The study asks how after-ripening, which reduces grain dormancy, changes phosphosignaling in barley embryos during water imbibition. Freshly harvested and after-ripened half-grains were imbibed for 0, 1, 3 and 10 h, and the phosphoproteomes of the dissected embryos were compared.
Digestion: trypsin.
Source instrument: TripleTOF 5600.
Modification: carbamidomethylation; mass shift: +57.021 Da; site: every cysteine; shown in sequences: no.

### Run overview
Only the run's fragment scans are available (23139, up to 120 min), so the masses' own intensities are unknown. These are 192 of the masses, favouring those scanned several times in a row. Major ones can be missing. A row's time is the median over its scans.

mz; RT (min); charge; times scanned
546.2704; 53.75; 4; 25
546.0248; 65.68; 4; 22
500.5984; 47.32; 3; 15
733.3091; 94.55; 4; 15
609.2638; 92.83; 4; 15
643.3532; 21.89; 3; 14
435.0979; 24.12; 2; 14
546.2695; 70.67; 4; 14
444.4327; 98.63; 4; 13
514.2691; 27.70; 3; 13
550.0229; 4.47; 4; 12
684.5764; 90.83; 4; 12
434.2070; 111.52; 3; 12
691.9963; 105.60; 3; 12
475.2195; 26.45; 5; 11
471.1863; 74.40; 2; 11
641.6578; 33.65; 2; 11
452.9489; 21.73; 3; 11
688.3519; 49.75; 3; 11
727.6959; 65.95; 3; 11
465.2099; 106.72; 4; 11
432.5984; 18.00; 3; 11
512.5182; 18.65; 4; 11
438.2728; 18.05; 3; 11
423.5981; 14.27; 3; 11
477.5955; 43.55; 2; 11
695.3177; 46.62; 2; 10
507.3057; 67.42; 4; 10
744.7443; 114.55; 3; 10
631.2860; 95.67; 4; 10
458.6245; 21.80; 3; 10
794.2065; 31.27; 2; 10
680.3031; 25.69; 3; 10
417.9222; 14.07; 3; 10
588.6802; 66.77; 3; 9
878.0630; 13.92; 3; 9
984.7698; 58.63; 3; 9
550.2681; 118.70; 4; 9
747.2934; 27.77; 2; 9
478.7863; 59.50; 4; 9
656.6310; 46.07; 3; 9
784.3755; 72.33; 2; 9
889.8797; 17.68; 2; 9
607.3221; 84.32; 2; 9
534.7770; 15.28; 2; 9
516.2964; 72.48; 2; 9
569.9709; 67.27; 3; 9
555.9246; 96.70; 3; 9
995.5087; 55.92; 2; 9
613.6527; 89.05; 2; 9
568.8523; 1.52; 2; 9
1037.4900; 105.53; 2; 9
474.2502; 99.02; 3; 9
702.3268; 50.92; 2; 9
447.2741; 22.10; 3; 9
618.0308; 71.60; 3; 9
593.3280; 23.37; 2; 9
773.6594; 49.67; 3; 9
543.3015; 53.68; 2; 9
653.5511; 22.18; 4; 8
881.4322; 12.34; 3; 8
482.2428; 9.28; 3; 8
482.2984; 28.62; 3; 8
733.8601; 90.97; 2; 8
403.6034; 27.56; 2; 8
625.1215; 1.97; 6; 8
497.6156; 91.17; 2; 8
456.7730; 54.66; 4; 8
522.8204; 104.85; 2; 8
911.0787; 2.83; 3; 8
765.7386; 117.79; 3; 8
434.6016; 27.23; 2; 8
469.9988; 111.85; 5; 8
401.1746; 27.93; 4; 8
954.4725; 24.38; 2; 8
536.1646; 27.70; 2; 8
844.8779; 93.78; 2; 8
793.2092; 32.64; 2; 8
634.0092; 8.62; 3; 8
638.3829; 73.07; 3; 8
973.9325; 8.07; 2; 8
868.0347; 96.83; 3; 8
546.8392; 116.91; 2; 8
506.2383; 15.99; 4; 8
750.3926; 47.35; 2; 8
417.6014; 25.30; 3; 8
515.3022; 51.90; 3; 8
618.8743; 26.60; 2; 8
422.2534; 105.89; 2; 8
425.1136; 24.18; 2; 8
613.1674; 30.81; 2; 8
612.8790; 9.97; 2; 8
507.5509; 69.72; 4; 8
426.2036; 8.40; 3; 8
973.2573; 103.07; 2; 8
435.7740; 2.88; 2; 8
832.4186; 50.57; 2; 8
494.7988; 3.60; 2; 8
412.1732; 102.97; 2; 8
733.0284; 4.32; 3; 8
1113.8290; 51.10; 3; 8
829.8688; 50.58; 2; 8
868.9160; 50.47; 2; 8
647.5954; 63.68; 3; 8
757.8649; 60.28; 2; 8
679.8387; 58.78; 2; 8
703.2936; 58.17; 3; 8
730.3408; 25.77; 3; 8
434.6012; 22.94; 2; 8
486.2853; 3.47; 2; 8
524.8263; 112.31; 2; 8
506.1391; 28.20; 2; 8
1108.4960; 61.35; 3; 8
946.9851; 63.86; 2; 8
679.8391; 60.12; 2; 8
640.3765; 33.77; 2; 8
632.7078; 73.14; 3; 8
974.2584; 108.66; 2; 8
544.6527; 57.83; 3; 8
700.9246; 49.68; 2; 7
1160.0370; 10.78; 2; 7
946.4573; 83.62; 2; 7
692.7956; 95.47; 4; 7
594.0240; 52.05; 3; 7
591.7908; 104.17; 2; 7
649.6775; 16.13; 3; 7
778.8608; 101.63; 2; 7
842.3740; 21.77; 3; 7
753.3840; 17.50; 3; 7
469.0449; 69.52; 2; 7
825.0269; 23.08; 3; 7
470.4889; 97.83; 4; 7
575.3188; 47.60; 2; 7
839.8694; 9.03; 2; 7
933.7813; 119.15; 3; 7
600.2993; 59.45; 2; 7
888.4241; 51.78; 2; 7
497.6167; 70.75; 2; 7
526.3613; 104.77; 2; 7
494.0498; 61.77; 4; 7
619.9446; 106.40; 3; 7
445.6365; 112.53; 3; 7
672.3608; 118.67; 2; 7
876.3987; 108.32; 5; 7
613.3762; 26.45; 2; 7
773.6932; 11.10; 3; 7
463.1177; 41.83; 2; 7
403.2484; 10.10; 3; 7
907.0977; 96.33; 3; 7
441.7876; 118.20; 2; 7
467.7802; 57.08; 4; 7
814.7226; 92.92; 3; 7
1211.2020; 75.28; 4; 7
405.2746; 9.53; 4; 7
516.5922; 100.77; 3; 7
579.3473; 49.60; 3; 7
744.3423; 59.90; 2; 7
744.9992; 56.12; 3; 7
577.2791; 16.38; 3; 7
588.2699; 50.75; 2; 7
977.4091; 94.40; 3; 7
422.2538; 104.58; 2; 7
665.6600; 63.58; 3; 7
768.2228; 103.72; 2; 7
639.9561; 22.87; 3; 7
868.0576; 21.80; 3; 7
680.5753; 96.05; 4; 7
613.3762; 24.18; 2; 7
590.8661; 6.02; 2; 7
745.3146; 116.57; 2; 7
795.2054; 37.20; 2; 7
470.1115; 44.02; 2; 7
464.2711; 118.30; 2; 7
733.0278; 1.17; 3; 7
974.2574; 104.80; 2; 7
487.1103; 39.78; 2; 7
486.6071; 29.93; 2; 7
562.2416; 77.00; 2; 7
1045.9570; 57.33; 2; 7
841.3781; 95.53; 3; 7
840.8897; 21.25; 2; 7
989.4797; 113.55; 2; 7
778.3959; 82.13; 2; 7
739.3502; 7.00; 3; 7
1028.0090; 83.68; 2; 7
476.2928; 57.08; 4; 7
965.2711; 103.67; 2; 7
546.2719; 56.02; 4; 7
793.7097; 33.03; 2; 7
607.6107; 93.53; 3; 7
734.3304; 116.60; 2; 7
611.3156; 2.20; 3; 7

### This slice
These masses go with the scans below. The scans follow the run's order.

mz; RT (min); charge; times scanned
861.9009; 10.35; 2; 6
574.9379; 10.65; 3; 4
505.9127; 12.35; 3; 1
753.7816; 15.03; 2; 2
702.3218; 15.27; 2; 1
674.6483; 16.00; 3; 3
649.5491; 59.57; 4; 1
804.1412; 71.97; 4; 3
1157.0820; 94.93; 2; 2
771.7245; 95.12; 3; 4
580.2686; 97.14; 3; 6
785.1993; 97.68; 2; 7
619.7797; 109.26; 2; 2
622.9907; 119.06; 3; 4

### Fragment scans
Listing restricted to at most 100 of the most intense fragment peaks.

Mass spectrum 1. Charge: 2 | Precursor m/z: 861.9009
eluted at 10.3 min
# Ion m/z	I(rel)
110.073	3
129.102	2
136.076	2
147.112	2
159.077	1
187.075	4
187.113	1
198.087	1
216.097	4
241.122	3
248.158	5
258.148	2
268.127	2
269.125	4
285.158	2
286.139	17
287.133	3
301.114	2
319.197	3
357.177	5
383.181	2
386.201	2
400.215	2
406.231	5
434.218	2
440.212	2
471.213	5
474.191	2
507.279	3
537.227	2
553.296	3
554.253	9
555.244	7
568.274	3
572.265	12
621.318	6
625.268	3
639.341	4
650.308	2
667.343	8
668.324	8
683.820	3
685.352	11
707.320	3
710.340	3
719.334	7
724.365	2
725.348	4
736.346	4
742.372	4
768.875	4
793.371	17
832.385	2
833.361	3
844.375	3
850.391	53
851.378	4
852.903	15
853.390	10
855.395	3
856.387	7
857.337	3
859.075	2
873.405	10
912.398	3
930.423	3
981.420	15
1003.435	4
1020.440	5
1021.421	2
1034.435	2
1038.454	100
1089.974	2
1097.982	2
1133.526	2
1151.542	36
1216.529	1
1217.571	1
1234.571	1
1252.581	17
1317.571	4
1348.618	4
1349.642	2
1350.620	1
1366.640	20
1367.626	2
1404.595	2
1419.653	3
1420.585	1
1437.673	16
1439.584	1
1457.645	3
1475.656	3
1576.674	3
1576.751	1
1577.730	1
Peaks accounted for: 147.112 y1, 248.158 y2, 319.197 y3, 406.231 y4, 507.279 y5, 621.318 y6, 736.346 y7, 793.371 y8, 850.391 y9, 981.420 y10, 1038.454 y11, 1151.542 y12, 1252.581 y13, 1366.640 y14, 683.820 y14(2+), 1437.673 y15, 719.334 y15(2+), 768.875 y16(2+), 187.075 b2, 286.139 b3, 357.177 b4, 471.213 b5, 572.265 b6, 685.352 b7, 742.372 b8, 873.405 b9, 930.423 b10, 1216.529 b13, 1317.571 b14, 1404.595 b15, 1475.656 b16, 1576.674 b17, 129.102 y1-H2O, 832.385 y9-H2O, 833.361 y9-NH3, 1020.440 y11-H2O, 1021.421 y11-NH3, 1133.526 y12-H2O, 1234.571 y13-H2O, 1348.618 y14-H2O, 1419.653 y15-H2O, 710.340 y15-H2O(2+), 268.127 b3-H2O, 554.253 b6-H2O, 555.244 b6-NH3, 667.343 b7-H2O, 668.324 b7-NH3, 724.365 b8-H2O, 725.348 b8-NH3, 855.395 b9-H2O, 856.387 b9-NH3, 1457.645 b16-H2O, 159.077 a2, 258.148 a3, 852.903 precursor-H2O(2+), 853.390 precursor-NH3(2+), 198.087 internal NT-H2O, 216.097 internal NT, 269.125 internal ANT-H2O, 285.158 internal VAN, 287.133 internal ANT, 386.201 internal VANT
First choice: DAVANTLGMGGDNTSATK (probable, 85%) / DAVANTLGMGGDNTSTAK (unlikely, 15%)
The fragments do not clearly separate these candidates.

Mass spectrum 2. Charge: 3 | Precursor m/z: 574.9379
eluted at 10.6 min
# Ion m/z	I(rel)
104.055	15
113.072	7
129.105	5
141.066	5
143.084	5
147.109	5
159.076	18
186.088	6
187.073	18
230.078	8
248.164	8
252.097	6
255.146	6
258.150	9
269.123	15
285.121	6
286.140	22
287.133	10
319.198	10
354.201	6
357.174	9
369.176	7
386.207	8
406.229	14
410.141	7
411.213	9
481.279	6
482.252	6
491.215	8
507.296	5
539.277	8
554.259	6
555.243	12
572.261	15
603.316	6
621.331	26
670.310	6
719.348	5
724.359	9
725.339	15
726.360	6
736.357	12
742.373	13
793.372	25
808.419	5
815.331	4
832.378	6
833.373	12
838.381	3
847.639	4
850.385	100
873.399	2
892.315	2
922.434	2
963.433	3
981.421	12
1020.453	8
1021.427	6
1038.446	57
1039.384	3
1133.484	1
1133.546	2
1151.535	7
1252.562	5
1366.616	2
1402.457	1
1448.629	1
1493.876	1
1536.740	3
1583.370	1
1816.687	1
The same neutral mass as scan 1, at another charge and at about the same time. The peaks in common include that scan's y8, y9, y10, y11, y12, y13, y14 and y15(2+).
Peaks accounted for: 248.164 y2, 319.198 y3, 406.229 y4, 621.331 y6, 736.357 y7, 793.372 y8, 850.385 y9, 981.421 y10, 491.215 y10(2+), 1038.446 y11, 1151.535 y12, 1252.562 y13, 1366.616 y14, 719.348 y15(2+), 1536.740 y16, 187.073 b2, 286.140 b3, 357.174 b4, 572.261 b6, 742.373 b8, 873.399 b9, 603.316 y6-H2O, 832.378 y9-H2O, 833.373 y9-NH3, 963.433 y10-H2O, 1020.453 y11-H2O, 1021.427 y11-NH3, 1133.546 y12-H2O, 554.259 b6-H2O, 555.243 b6-NH3, 724.359 b8-H2O, 725.339 b8-NH3, 159.076 a2, 258.150 a3, 186.088 internal AN, 230.078 internal DN, 269.123 internal ANT-H2O, 287.133 internal ANT, 104.055 Imm-M
First choice: DAVANTLGMGGDNTSATK (likely, 70%) / DAVANTLGMGGDNTSTAK (unlikely, 30%)
The fragments do not clearly separate these candidates.

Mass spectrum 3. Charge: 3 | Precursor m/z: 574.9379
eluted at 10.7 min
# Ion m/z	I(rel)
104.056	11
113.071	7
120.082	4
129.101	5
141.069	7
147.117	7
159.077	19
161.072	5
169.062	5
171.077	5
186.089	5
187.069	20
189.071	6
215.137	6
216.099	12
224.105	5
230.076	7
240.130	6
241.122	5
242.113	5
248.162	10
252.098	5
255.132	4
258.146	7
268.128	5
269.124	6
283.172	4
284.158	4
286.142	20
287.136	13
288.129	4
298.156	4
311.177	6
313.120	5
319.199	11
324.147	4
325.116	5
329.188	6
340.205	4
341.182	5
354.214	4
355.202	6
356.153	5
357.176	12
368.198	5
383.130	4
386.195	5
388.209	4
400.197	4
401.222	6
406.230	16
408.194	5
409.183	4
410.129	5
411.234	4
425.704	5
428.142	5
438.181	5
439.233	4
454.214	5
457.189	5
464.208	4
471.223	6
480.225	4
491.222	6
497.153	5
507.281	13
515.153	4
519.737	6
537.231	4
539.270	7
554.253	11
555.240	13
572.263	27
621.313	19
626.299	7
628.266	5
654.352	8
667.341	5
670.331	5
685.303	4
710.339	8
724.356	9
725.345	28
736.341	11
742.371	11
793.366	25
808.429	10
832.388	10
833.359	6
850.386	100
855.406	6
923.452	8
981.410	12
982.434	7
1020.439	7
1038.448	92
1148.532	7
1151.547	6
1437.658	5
Same neutral mass as scan 1, in a different charge state and at about the same time. Shared peaks include that scan's y5, y6, y7, y8, y9, y11, y12 and y15.
Peaks accounted for: 248.162 y2, 319.199 y3, 406.230 y4, 507.281 y5, 621.313 y6, 736.341 y7, 793.366 y8, 850.386 y9, 425.704 y9(2+), 491.222 y10(2+), 1038.448 y11, 519.737 y11(2+), 1151.547 y12, 1437.658 y15, 187.069 b2, 286.142 b3, 357.176 b4, 471.223 b5, 572.263 b6, 742.371 b8, 129.101 y1-H2O, 832.388 y9-H2O, 833.359 y9-NH3, 1020.439 y11-H2O, 710.339 y15-H2O(2+), 169.062 b2-H2O, 268.128 b3-H2O, 554.253 b6-H2O, 555.240 b6-NH3, 667.341 b7-H2O, 724.356 b8-H2O, 725.345 b8-NH3, 855.406 b9-H2O, 159.077 a2, 258.146 a3, 186.089 internal AN, 215.137 internal TL, 216.099 internal NT, 230.076 internal DN, 269.124 internal ANT-H2O, 287.136 internal ANT
First choice: DAVANTLGMGGDNTSATK (likely, 75%) / DAVANTLGMGGDNTSTAK (unlikely, 20%)
The fragments do not clearly separate these candidates.

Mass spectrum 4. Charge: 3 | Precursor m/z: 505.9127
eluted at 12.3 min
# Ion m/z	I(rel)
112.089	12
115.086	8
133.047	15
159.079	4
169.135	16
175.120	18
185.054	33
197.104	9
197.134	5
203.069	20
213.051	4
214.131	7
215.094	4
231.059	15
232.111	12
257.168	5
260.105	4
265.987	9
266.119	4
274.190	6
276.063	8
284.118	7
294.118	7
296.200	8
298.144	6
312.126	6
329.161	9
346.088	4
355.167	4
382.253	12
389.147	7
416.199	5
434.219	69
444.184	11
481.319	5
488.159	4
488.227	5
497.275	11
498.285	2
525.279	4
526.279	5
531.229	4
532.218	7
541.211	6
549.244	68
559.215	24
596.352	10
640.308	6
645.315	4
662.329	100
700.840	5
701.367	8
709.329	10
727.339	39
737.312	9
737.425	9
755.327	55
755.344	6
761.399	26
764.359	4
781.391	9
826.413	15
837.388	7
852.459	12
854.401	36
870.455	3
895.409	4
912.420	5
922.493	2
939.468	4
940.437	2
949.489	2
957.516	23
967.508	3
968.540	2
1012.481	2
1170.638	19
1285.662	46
Peaks accounted for: 175.120 y1, 274.190 y2, 434.219 y3, 549.244 y4, 662.329 y5, 761.399 y6, 957.516 y8, 1170.638 y10, 1285.662 y11, 700.840 y12(2+), 231.059 b2, 346.088 b3, 559.215 b5, 755.327 b7, 854.401 b8, 531.229 y4-H2O, 532.218 y4-NH3, 266.119 y4-H2O(2+), 645.315 y5-NH3, 213.051 b2-H2O, 737.312 b7-H2O, 837.388 b8-NH3, 949.489 b9-H2O, 203.069 a2, 727.339 a7, 214.131 internal GR, 232.111 internal CV-CO, 260.105 internal CV, 276.063 internal DC, 389.147 internal LDC, 444.184 internal DDGR
First choice: DDDGRPVVLDCVR (confident, 99%)

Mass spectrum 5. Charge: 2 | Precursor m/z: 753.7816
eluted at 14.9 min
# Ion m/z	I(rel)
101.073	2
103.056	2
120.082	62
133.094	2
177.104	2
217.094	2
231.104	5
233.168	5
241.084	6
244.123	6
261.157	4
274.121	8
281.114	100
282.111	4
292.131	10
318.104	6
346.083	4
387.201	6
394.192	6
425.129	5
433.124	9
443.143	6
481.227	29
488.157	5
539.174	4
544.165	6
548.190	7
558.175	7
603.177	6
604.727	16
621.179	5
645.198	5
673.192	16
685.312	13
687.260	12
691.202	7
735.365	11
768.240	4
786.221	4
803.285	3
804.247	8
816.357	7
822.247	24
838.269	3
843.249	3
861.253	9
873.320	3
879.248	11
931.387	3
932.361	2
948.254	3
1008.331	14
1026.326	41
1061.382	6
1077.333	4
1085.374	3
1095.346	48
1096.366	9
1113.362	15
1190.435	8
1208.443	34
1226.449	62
Peaks accounted for: 281.114 y2, 394.192 y3, 481.227 y4, 685.312 y6, 816.357 y7, 931.387 y8, 691.202 b6, 822.247 b7, 1026.326 b9, 1113.362 b10, 1226.449 b11, 241.084 b2-H2O, 443.143 b4-H2O, 558.175 b5-H2O, 673.192 b6-H2O, 804.247 b7-H2O, 861.253 b8-H2O, 1008.331 b9-H2O, 1095.346 b10-H2O, 1208.443 b11-H2O, 1085.374 a10, 261.157 internal LF, 120.082 Imm-F
First choice: EESDDDMGFSLFD (confident, 99%)

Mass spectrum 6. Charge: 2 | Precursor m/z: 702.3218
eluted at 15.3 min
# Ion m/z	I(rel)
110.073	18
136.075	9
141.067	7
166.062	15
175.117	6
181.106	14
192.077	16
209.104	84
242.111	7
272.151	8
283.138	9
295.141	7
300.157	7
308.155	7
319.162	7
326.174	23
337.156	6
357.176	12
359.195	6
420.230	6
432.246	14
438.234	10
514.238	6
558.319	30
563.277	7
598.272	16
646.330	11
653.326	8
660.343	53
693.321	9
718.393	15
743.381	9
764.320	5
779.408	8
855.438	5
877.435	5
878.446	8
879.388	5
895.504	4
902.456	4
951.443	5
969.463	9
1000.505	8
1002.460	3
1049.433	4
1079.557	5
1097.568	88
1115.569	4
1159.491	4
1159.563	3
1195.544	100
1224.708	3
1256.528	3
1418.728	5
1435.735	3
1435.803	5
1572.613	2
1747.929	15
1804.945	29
Peaks accounted for: 319.162 y3, 432.246 y4, 660.343 y6, 1195.544 y11, 598.272 y11(2+), 209.104 b2, 1000.505 y10-H3PO4, 1097.568 y11-H3PO4, 646.330 b7-H3PO4, 743.381 b8-H3PO4, 1159.563 b12-H3PO4, 181.106 a2, 693.321 precursor-H2O(2+), 110.073 Imm-H
First choice: AHPGSLT[Phospho]PMLGDK (probable, 85%) / AHPGS[Phospho]LTPMLGDK (unlikely, 15%)
Localization is not certain.

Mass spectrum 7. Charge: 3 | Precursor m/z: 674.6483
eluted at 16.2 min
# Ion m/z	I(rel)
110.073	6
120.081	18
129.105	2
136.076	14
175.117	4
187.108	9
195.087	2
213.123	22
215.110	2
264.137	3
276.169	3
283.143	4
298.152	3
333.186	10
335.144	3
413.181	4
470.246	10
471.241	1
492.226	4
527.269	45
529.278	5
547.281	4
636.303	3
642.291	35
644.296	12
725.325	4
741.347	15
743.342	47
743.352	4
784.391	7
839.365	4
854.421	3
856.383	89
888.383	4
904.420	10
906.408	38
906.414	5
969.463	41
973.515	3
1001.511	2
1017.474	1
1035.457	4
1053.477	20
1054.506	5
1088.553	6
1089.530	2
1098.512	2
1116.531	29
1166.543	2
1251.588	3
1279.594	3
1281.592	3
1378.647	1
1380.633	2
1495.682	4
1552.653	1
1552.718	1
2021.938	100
Peaks accounted for: 175.117 y1, 276.169 y2, 333.186 y3, 470.246 y4, 527.269 y5, 264.137 y5(2+), 642.291 y6, 743.342 y7, 906.408 y8, 1053.477 y9, 1166.543 y10, 1281.592 y11, 1378.647 y12, 904.420 y16(2+), 636.303 y17(3+), 529.278 b5, 644.296 b6, 741.347 b7, 856.383 b8, 969.463 b9, 1116.531 b10, 1279.594 b11, 1380.633 b12, 1495.682 b13, 1552.718 b14, 725.325 y7-H2O, 888.383 y8-H2O, 1035.457 y9-H2O, 839.365 b8-NH3, 1098.512 b10-H2O, 187.108 a2, 2021.938 precursor, 195.087 internal GH, 110.073 Imm-H, 120.081 Imm-F, 136.076 Imm-Y
First choice: DVGTRDPDIFYTDGHGTR (confident, 99%)

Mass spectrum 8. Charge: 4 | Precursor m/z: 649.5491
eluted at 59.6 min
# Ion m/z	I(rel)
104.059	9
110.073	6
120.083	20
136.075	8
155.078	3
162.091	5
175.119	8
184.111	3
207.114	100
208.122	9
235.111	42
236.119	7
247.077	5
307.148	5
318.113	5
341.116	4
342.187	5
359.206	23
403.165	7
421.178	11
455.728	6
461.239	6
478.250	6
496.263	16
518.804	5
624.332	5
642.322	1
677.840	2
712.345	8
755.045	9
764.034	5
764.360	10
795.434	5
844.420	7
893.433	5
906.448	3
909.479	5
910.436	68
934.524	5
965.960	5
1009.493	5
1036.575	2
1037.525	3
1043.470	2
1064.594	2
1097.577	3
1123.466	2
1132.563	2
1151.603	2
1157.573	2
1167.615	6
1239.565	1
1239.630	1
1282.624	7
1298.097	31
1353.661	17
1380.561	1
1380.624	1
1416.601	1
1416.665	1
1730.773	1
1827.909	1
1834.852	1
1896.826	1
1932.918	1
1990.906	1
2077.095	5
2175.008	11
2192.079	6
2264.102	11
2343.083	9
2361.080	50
Peaks accounted for: 175.119 y1, 359.206 y3, 496.263 y4, 712.345 y6, 910.436 y8, 455.728 y8(2+), 844.420 y14(2+), 965.960 y16(2+), 2175.008 y18, 764.034 y19(3+), 2361.080 y20, 235.111 b2, 421.178 b4, 478.250 y4-H2O, 795.434 y14-H3PO4(2+), 2192.079 y19-H3PO4, 2343.083 y20-H2O, 403.165 b4-H2O, 893.433 b16-H3PO4(2+), 207.114 a2, 1298.097 precursor(2+), 247.077 internal DM, 318.113 internal ADM, 110.073 Imm-H, 120.083 Imm-F
First choice: SFADMLQDNLGRRT[Phospho]PTSEHPSR (probable, 90%)

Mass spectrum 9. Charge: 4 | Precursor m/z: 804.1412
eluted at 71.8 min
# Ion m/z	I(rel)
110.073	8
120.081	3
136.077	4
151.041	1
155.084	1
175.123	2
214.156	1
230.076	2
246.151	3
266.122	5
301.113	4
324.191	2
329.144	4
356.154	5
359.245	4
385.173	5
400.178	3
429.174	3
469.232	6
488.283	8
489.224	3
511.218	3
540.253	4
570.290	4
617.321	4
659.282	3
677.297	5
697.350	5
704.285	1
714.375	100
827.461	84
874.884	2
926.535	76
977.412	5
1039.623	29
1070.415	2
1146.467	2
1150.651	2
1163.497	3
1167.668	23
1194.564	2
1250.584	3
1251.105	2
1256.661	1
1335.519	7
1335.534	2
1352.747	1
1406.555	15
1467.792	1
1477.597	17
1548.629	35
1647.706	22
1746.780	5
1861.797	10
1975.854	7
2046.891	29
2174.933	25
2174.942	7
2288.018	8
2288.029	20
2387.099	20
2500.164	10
Peaks accounted for: 359.245 y3, 488.283 y4, 617.321 y5, 714.375 y6, 827.461 y7, 926.535 y8, 1039.623 y9, 1167.668 y10, 1352.747 y12, 1467.792 y13, 266.122 b2, 540.253 b4, 677.297 b5, 977.412 b8, 1335.519 b12, 1406.555 b13, 1477.597 b14, 1548.629 b15, 1647.706 b16, 1746.780 b17, 1861.797 b18, 1975.854 b19, 659.282 b19(3+), 2046.891 b20, 2174.933 b21, 2288.018 b22, 2387.099 b23, 2500.164 b24, 1250.584 b24(2+), 697.350 y6-NH3, 1150.651 y10-NH3, 385.173 b3-H2O, 1146.467 b10-NH3, 230.076 internal DN, 301.113 internal QGD, 329.144 internal VDN, 429.174 internal DNAQ, 469.232 internal LPEE, 110.073 Imm-H
First choice: HQHHHQGDGEGDAAAVVDNAQLVLPEELAR (confident, 99%)

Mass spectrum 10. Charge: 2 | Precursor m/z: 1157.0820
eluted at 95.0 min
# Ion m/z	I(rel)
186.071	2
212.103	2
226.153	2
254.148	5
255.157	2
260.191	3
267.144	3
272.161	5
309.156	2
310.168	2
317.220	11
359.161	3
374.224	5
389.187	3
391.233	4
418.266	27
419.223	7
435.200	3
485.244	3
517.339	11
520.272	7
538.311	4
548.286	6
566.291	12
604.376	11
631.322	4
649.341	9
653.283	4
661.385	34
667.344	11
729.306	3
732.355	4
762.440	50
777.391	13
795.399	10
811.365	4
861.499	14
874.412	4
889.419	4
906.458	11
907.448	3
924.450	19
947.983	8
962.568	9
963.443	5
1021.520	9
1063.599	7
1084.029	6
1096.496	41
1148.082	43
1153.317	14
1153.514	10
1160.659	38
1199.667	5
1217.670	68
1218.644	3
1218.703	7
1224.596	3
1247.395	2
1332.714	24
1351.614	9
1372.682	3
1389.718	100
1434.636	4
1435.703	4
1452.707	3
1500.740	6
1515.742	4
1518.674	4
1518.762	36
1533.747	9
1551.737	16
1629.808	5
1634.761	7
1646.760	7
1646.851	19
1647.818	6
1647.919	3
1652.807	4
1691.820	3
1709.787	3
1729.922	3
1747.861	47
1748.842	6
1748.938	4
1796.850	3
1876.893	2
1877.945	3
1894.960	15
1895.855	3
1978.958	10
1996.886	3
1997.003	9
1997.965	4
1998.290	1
Peaks accounted for: 317.220 y3, 418.266 y4, 517.339 y5, 604.376 y6, 661.385 y7, 762.440 y8, 861.499 y9, 962.568 y10, 1063.599 y11, 1160.659 y12, 1217.670 y13, 1332.714 y14, 1389.718 y15, 1518.762 y16, 1646.851 y17, 1747.861 y18, 1894.960 y19, 947.983 y19(2+), 1021.520 y20(2+), 272.161 b3, 419.223 b4, 566.291 b5, 667.344 b6, 795.399 b7, 924.450 b8, 1096.496 b10, 1153.514 b11, 1351.614 b13, 1551.737 b15, 1652.807 b16, 1709.787 b17, 1796.850 b18, 1199.667 y13-H2O, 1372.682 y15-NH3, 1500.740 y16-H2O, 1629.808 y17-NH3, 1876.893 y19-H2O, 1877.945 y19-NH3, 254.148 b3-H2O, 548.286 b5-H2O, 649.341 b6-H2O, 777.391 b7-H2O, 963.443 b9-H2O, 1434.636 b14-H2O, 1533.747 b15-H2O, 1634.761 b16-H2O, 1691.820 b17-H2O, 1978.958 b20-H2O, 391.233 a4, 1148.082 precursor-H2O(2+)
First choice: GTIFFTQEGDGPTTVTGSVTGLK (confident, 99%)

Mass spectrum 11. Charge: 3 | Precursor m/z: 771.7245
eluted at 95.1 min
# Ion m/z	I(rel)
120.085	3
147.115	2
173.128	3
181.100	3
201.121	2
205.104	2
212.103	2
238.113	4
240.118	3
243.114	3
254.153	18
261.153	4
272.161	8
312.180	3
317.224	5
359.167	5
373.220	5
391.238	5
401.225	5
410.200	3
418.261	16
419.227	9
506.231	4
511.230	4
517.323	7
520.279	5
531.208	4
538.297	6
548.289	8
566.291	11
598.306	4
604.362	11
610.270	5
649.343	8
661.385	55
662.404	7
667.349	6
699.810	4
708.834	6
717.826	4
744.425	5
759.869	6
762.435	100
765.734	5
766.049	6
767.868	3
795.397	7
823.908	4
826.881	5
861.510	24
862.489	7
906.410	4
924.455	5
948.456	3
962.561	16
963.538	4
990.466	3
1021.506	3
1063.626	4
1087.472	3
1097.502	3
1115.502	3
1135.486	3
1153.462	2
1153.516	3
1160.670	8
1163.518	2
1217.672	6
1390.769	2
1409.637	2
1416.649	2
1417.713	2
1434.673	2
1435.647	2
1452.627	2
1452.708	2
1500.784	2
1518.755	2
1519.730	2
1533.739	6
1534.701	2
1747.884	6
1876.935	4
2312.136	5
Same neutral mass as scan 10, in a different charge state and at about the same time. The peaks in common include scan 10's y8, y9, y10, y12, y13, y16, y18 and y20(2+).
Peaks accounted for: 147.115 y1, 317.224 y3, 418.261 y4, 604.362 y6, 661.385 y7, 762.435 y8, 861.510 y9, 962.561 y10, 1160.670 y12, 1217.672 y13, 1518.755 y16, 823.908 y17(2+), 1747.884 y18, 1021.506 y20(2+), 272.161 b3, 419.227 b4, 566.291 b5, 667.349 b6, 795.397 b7, 924.455 b8, 1153.516 b11, 201.121 y4-NH3(2+), 744.425 y8-H2O, 1876.935 y19-H2O, 254.153 b3-H2O, 401.225 b4-H2O, 548.289 b5-H2O, 649.343 b6-H2O, 1135.486 b11-H2O, 1434.673 b14-H2O, 1435.647 b14-NH3, 1533.739 b15-H2O, 1534.701 b15-NH3, 765.734 precursor-H2O(3+), 766.049 precursor-NH3(3+)
First choice: GTIFFTQEGDGPTTVTGSVTGLK (confident, 99%)

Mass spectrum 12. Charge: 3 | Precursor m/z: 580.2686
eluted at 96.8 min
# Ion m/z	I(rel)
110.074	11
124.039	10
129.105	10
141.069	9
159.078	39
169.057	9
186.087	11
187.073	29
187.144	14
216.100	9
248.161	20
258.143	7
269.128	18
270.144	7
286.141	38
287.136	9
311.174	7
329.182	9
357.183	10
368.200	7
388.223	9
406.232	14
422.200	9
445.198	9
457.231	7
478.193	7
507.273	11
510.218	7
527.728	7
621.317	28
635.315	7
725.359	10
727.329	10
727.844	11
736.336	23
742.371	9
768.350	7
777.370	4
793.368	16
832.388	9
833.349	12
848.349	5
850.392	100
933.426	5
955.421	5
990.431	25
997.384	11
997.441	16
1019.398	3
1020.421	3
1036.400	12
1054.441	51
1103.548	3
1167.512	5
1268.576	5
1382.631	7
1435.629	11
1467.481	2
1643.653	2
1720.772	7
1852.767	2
Relative to scan 1, this peptide measures about 16.00 Da heavier. Recurring here: scan 1's b8, y2, y4, y5, y6, y7, y8 and y9. Moved by the same mass, divided by the ion's charge: that scan's y11 to 1054.441, y13 to 1268.576, y14 to 1382.631, y15(2+) to 727.329.
Peaks accounted for: 248.161 y2, 406.232 y4, 507.273 y5, 621.317 y6, 736.336 y7, 793.368 y8, 850.392 y9, 997.441 y10, 1054.441 y11, 527.728 y11(2+), 1167.512 y12, 1268.576 y13, 1382.631 y14, 727.329 y15(2+), 187.073 b2, 286.141 b3, 357.183 b4, 742.371 b8, 388.223 y4-H2O, 832.388 y9-H2O, 833.349 y9-NH3, 933.426 y10-CH4SO, 1435.629 y15-H2O, 768.350 y16-NH3(2+), 725.359 b8-NH3, 159.078 a2, 258.143 a3, 329.182 a4, 186.087 internal AN, 287.136 internal ANT
First choice: DAVANTLGM[Oxidation]GGDNTSATK (probable, 85%) / DAVANTLGM[Oxidation]GGDNTSTAK (unlikely, 10%)
The fragments do not clearly separate these candidates.

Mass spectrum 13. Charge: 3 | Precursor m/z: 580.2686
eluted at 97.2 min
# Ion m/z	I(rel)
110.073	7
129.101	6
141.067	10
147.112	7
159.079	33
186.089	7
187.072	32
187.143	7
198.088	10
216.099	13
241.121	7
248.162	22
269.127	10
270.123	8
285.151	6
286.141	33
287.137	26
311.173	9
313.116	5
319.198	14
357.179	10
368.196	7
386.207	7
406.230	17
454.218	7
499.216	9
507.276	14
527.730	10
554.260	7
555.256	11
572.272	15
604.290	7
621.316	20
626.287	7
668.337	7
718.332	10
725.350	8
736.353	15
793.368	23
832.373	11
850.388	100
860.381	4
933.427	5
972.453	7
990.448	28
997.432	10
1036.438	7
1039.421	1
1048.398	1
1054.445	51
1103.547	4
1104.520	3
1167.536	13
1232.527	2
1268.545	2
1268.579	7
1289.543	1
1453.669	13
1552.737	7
Same precursor as scan 12 and at about the same time. The peaks in common include scan 12's y7, y8, y9, y10, y11, y11(2+), y12 and y13.
Peaks accounted for: 147.112 y1, 248.162 y2, 319.198 y3, 406.230 y4, 507.276 y5, 621.316 y6, 736.353 y7, 793.368 y8, 850.388 y9, 997.432 y10, 499.216 y10(2+), 1054.445 y11, 527.730 y11(2+), 1167.536 y12, 1268.579 y13, 1453.669 y15, 1552.737 y16, 187.072 b2, 286.141 b3, 357.179 b4, 572.272 b6, 1232.527 b13, 129.101 y1-H2O, 604.290 y6-NH3, 718.332 y7-H2O, 832.373 y9-H2O, 933.427 y10-CH4SO, 990.448 y11-CH4SO, 1036.438 y11-H2O, 626.287 y13-NH3(2+), 554.260 b6-H2O, 668.337 b7-NH3, 725.350 b8-NH3, 159.079 a2, 186.089 internal AN, 198.088 internal NT-H2O, 216.099 internal NT, 269.127 internal ANT-H2O, 287.137 internal ANT, 386.207 internal VANT
First choice: DAVANTLGM[Oxidation]GGDNTSATK (probable, 85%) / DAVANTLGM[Oxidation]GGDNTSTAK (unlikely, 15%)
The fragments do not clearly separate these candidates.

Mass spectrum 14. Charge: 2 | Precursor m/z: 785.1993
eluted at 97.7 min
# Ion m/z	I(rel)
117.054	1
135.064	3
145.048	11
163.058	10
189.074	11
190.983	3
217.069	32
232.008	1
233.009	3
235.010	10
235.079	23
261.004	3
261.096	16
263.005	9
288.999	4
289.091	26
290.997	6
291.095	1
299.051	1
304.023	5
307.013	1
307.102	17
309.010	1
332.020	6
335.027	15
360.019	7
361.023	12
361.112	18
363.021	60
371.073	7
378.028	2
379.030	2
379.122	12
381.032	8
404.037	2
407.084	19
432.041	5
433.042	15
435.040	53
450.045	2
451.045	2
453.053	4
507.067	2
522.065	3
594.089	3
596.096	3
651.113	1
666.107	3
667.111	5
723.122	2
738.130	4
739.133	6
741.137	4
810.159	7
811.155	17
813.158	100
Peaks accounted for: nothing assigned
First choice: not identified

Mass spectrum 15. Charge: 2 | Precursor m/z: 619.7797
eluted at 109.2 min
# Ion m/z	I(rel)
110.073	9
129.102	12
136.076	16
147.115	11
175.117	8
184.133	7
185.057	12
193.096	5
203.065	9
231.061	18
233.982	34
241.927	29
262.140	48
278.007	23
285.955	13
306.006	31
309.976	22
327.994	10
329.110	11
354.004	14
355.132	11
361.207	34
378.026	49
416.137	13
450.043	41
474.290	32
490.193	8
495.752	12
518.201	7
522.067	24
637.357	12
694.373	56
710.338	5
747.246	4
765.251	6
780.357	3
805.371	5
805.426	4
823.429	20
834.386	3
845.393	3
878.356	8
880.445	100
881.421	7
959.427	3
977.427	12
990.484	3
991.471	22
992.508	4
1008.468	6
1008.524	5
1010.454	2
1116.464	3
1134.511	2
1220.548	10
Peaks accounted for: 147.115 y1, 262.140 y2, 361.207 y3, 474.290 y4, 637.357 y5, 694.373 y6, 823.429 y7, 880.445 y8, 231.061 b2, 416.137 b4, 878.356 b8, 977.427 b9, 129.102 y1-H2O, 990.484 y9-H2O, 991.471 y9-NH3, 495.752 y9-H2O(2+), 747.246 b7-H2O, 959.427 b9-H2O, 203.065 a2, 136.076 Imm-Y
First choice: DDQGEGYLVDK (confident, 99%)

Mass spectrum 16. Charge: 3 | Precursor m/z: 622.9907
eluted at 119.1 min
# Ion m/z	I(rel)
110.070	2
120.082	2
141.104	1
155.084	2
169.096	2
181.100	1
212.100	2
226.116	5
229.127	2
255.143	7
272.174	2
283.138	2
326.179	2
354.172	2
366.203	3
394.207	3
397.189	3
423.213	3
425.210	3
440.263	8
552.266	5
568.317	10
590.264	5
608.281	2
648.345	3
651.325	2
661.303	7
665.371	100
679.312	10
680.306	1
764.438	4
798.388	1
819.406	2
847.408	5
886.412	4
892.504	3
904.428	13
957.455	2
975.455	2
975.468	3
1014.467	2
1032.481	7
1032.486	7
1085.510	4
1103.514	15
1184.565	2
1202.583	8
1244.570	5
Peaks accounted for: 272.174 y2, 440.263 y4, 568.317 y6, 665.371 y7, 764.438 y8, 892.504 y10, 283.138 b4, 397.189 b6, 608.281 b9, 679.312 b10, 847.408 b12, 904.428 b13, 975.468 b14, 1032.486 b15, 1103.514 b16, 1202.583 b17, 255.143 y2-NH3, 326.179 y3-NH3, 648.345 y7-NH3, 590.264 b9-H2O, 661.303 b10-H2O, 886.412 b13-H2O, 957.455 b14-H2O, 1014.467 b15-H2O, 1085.510 b16-H2O, 1184.565 b17-H2O, 651.325 a10, 819.406 a12, 169.096 internal AP, 394.207 internal PGAPA
First choice: AGGPGGPGGAPAGAGAVPGAPAPR (confident, 99%)

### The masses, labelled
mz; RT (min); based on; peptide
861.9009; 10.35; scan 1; DAVANTLGMGGDNTSATK
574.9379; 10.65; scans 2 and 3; DAVANTLGMGGDNTSATK (uncertain)
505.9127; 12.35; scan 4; DDDGRPVVLDCVR
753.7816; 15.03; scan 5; EESDDDMGFSLFD
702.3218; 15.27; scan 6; AHPGSLT[Phospho]PMLGDK (site uncertain)
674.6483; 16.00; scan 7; DVGTRDPDIFYTDGHGTR
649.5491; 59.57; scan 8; SFADMLQDNLGRRT[Phospho]PTSEHPSR
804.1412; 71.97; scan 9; HQHHHQGDGEGDAAAVVDNAQLVLPEELAR
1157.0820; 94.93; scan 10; GTIFFTQEGDGPTTVTGSVTGLK
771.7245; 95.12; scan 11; GTIFFTQEGDGPTTVTGSVTGLK
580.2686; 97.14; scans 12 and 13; DAVANTLGM[Oxidation]GGDNTSATK
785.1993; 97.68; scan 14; unknown
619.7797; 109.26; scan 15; DDQGEGYLVDK
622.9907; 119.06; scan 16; AGGPGGPGGAPAGAGAVPGAPAPR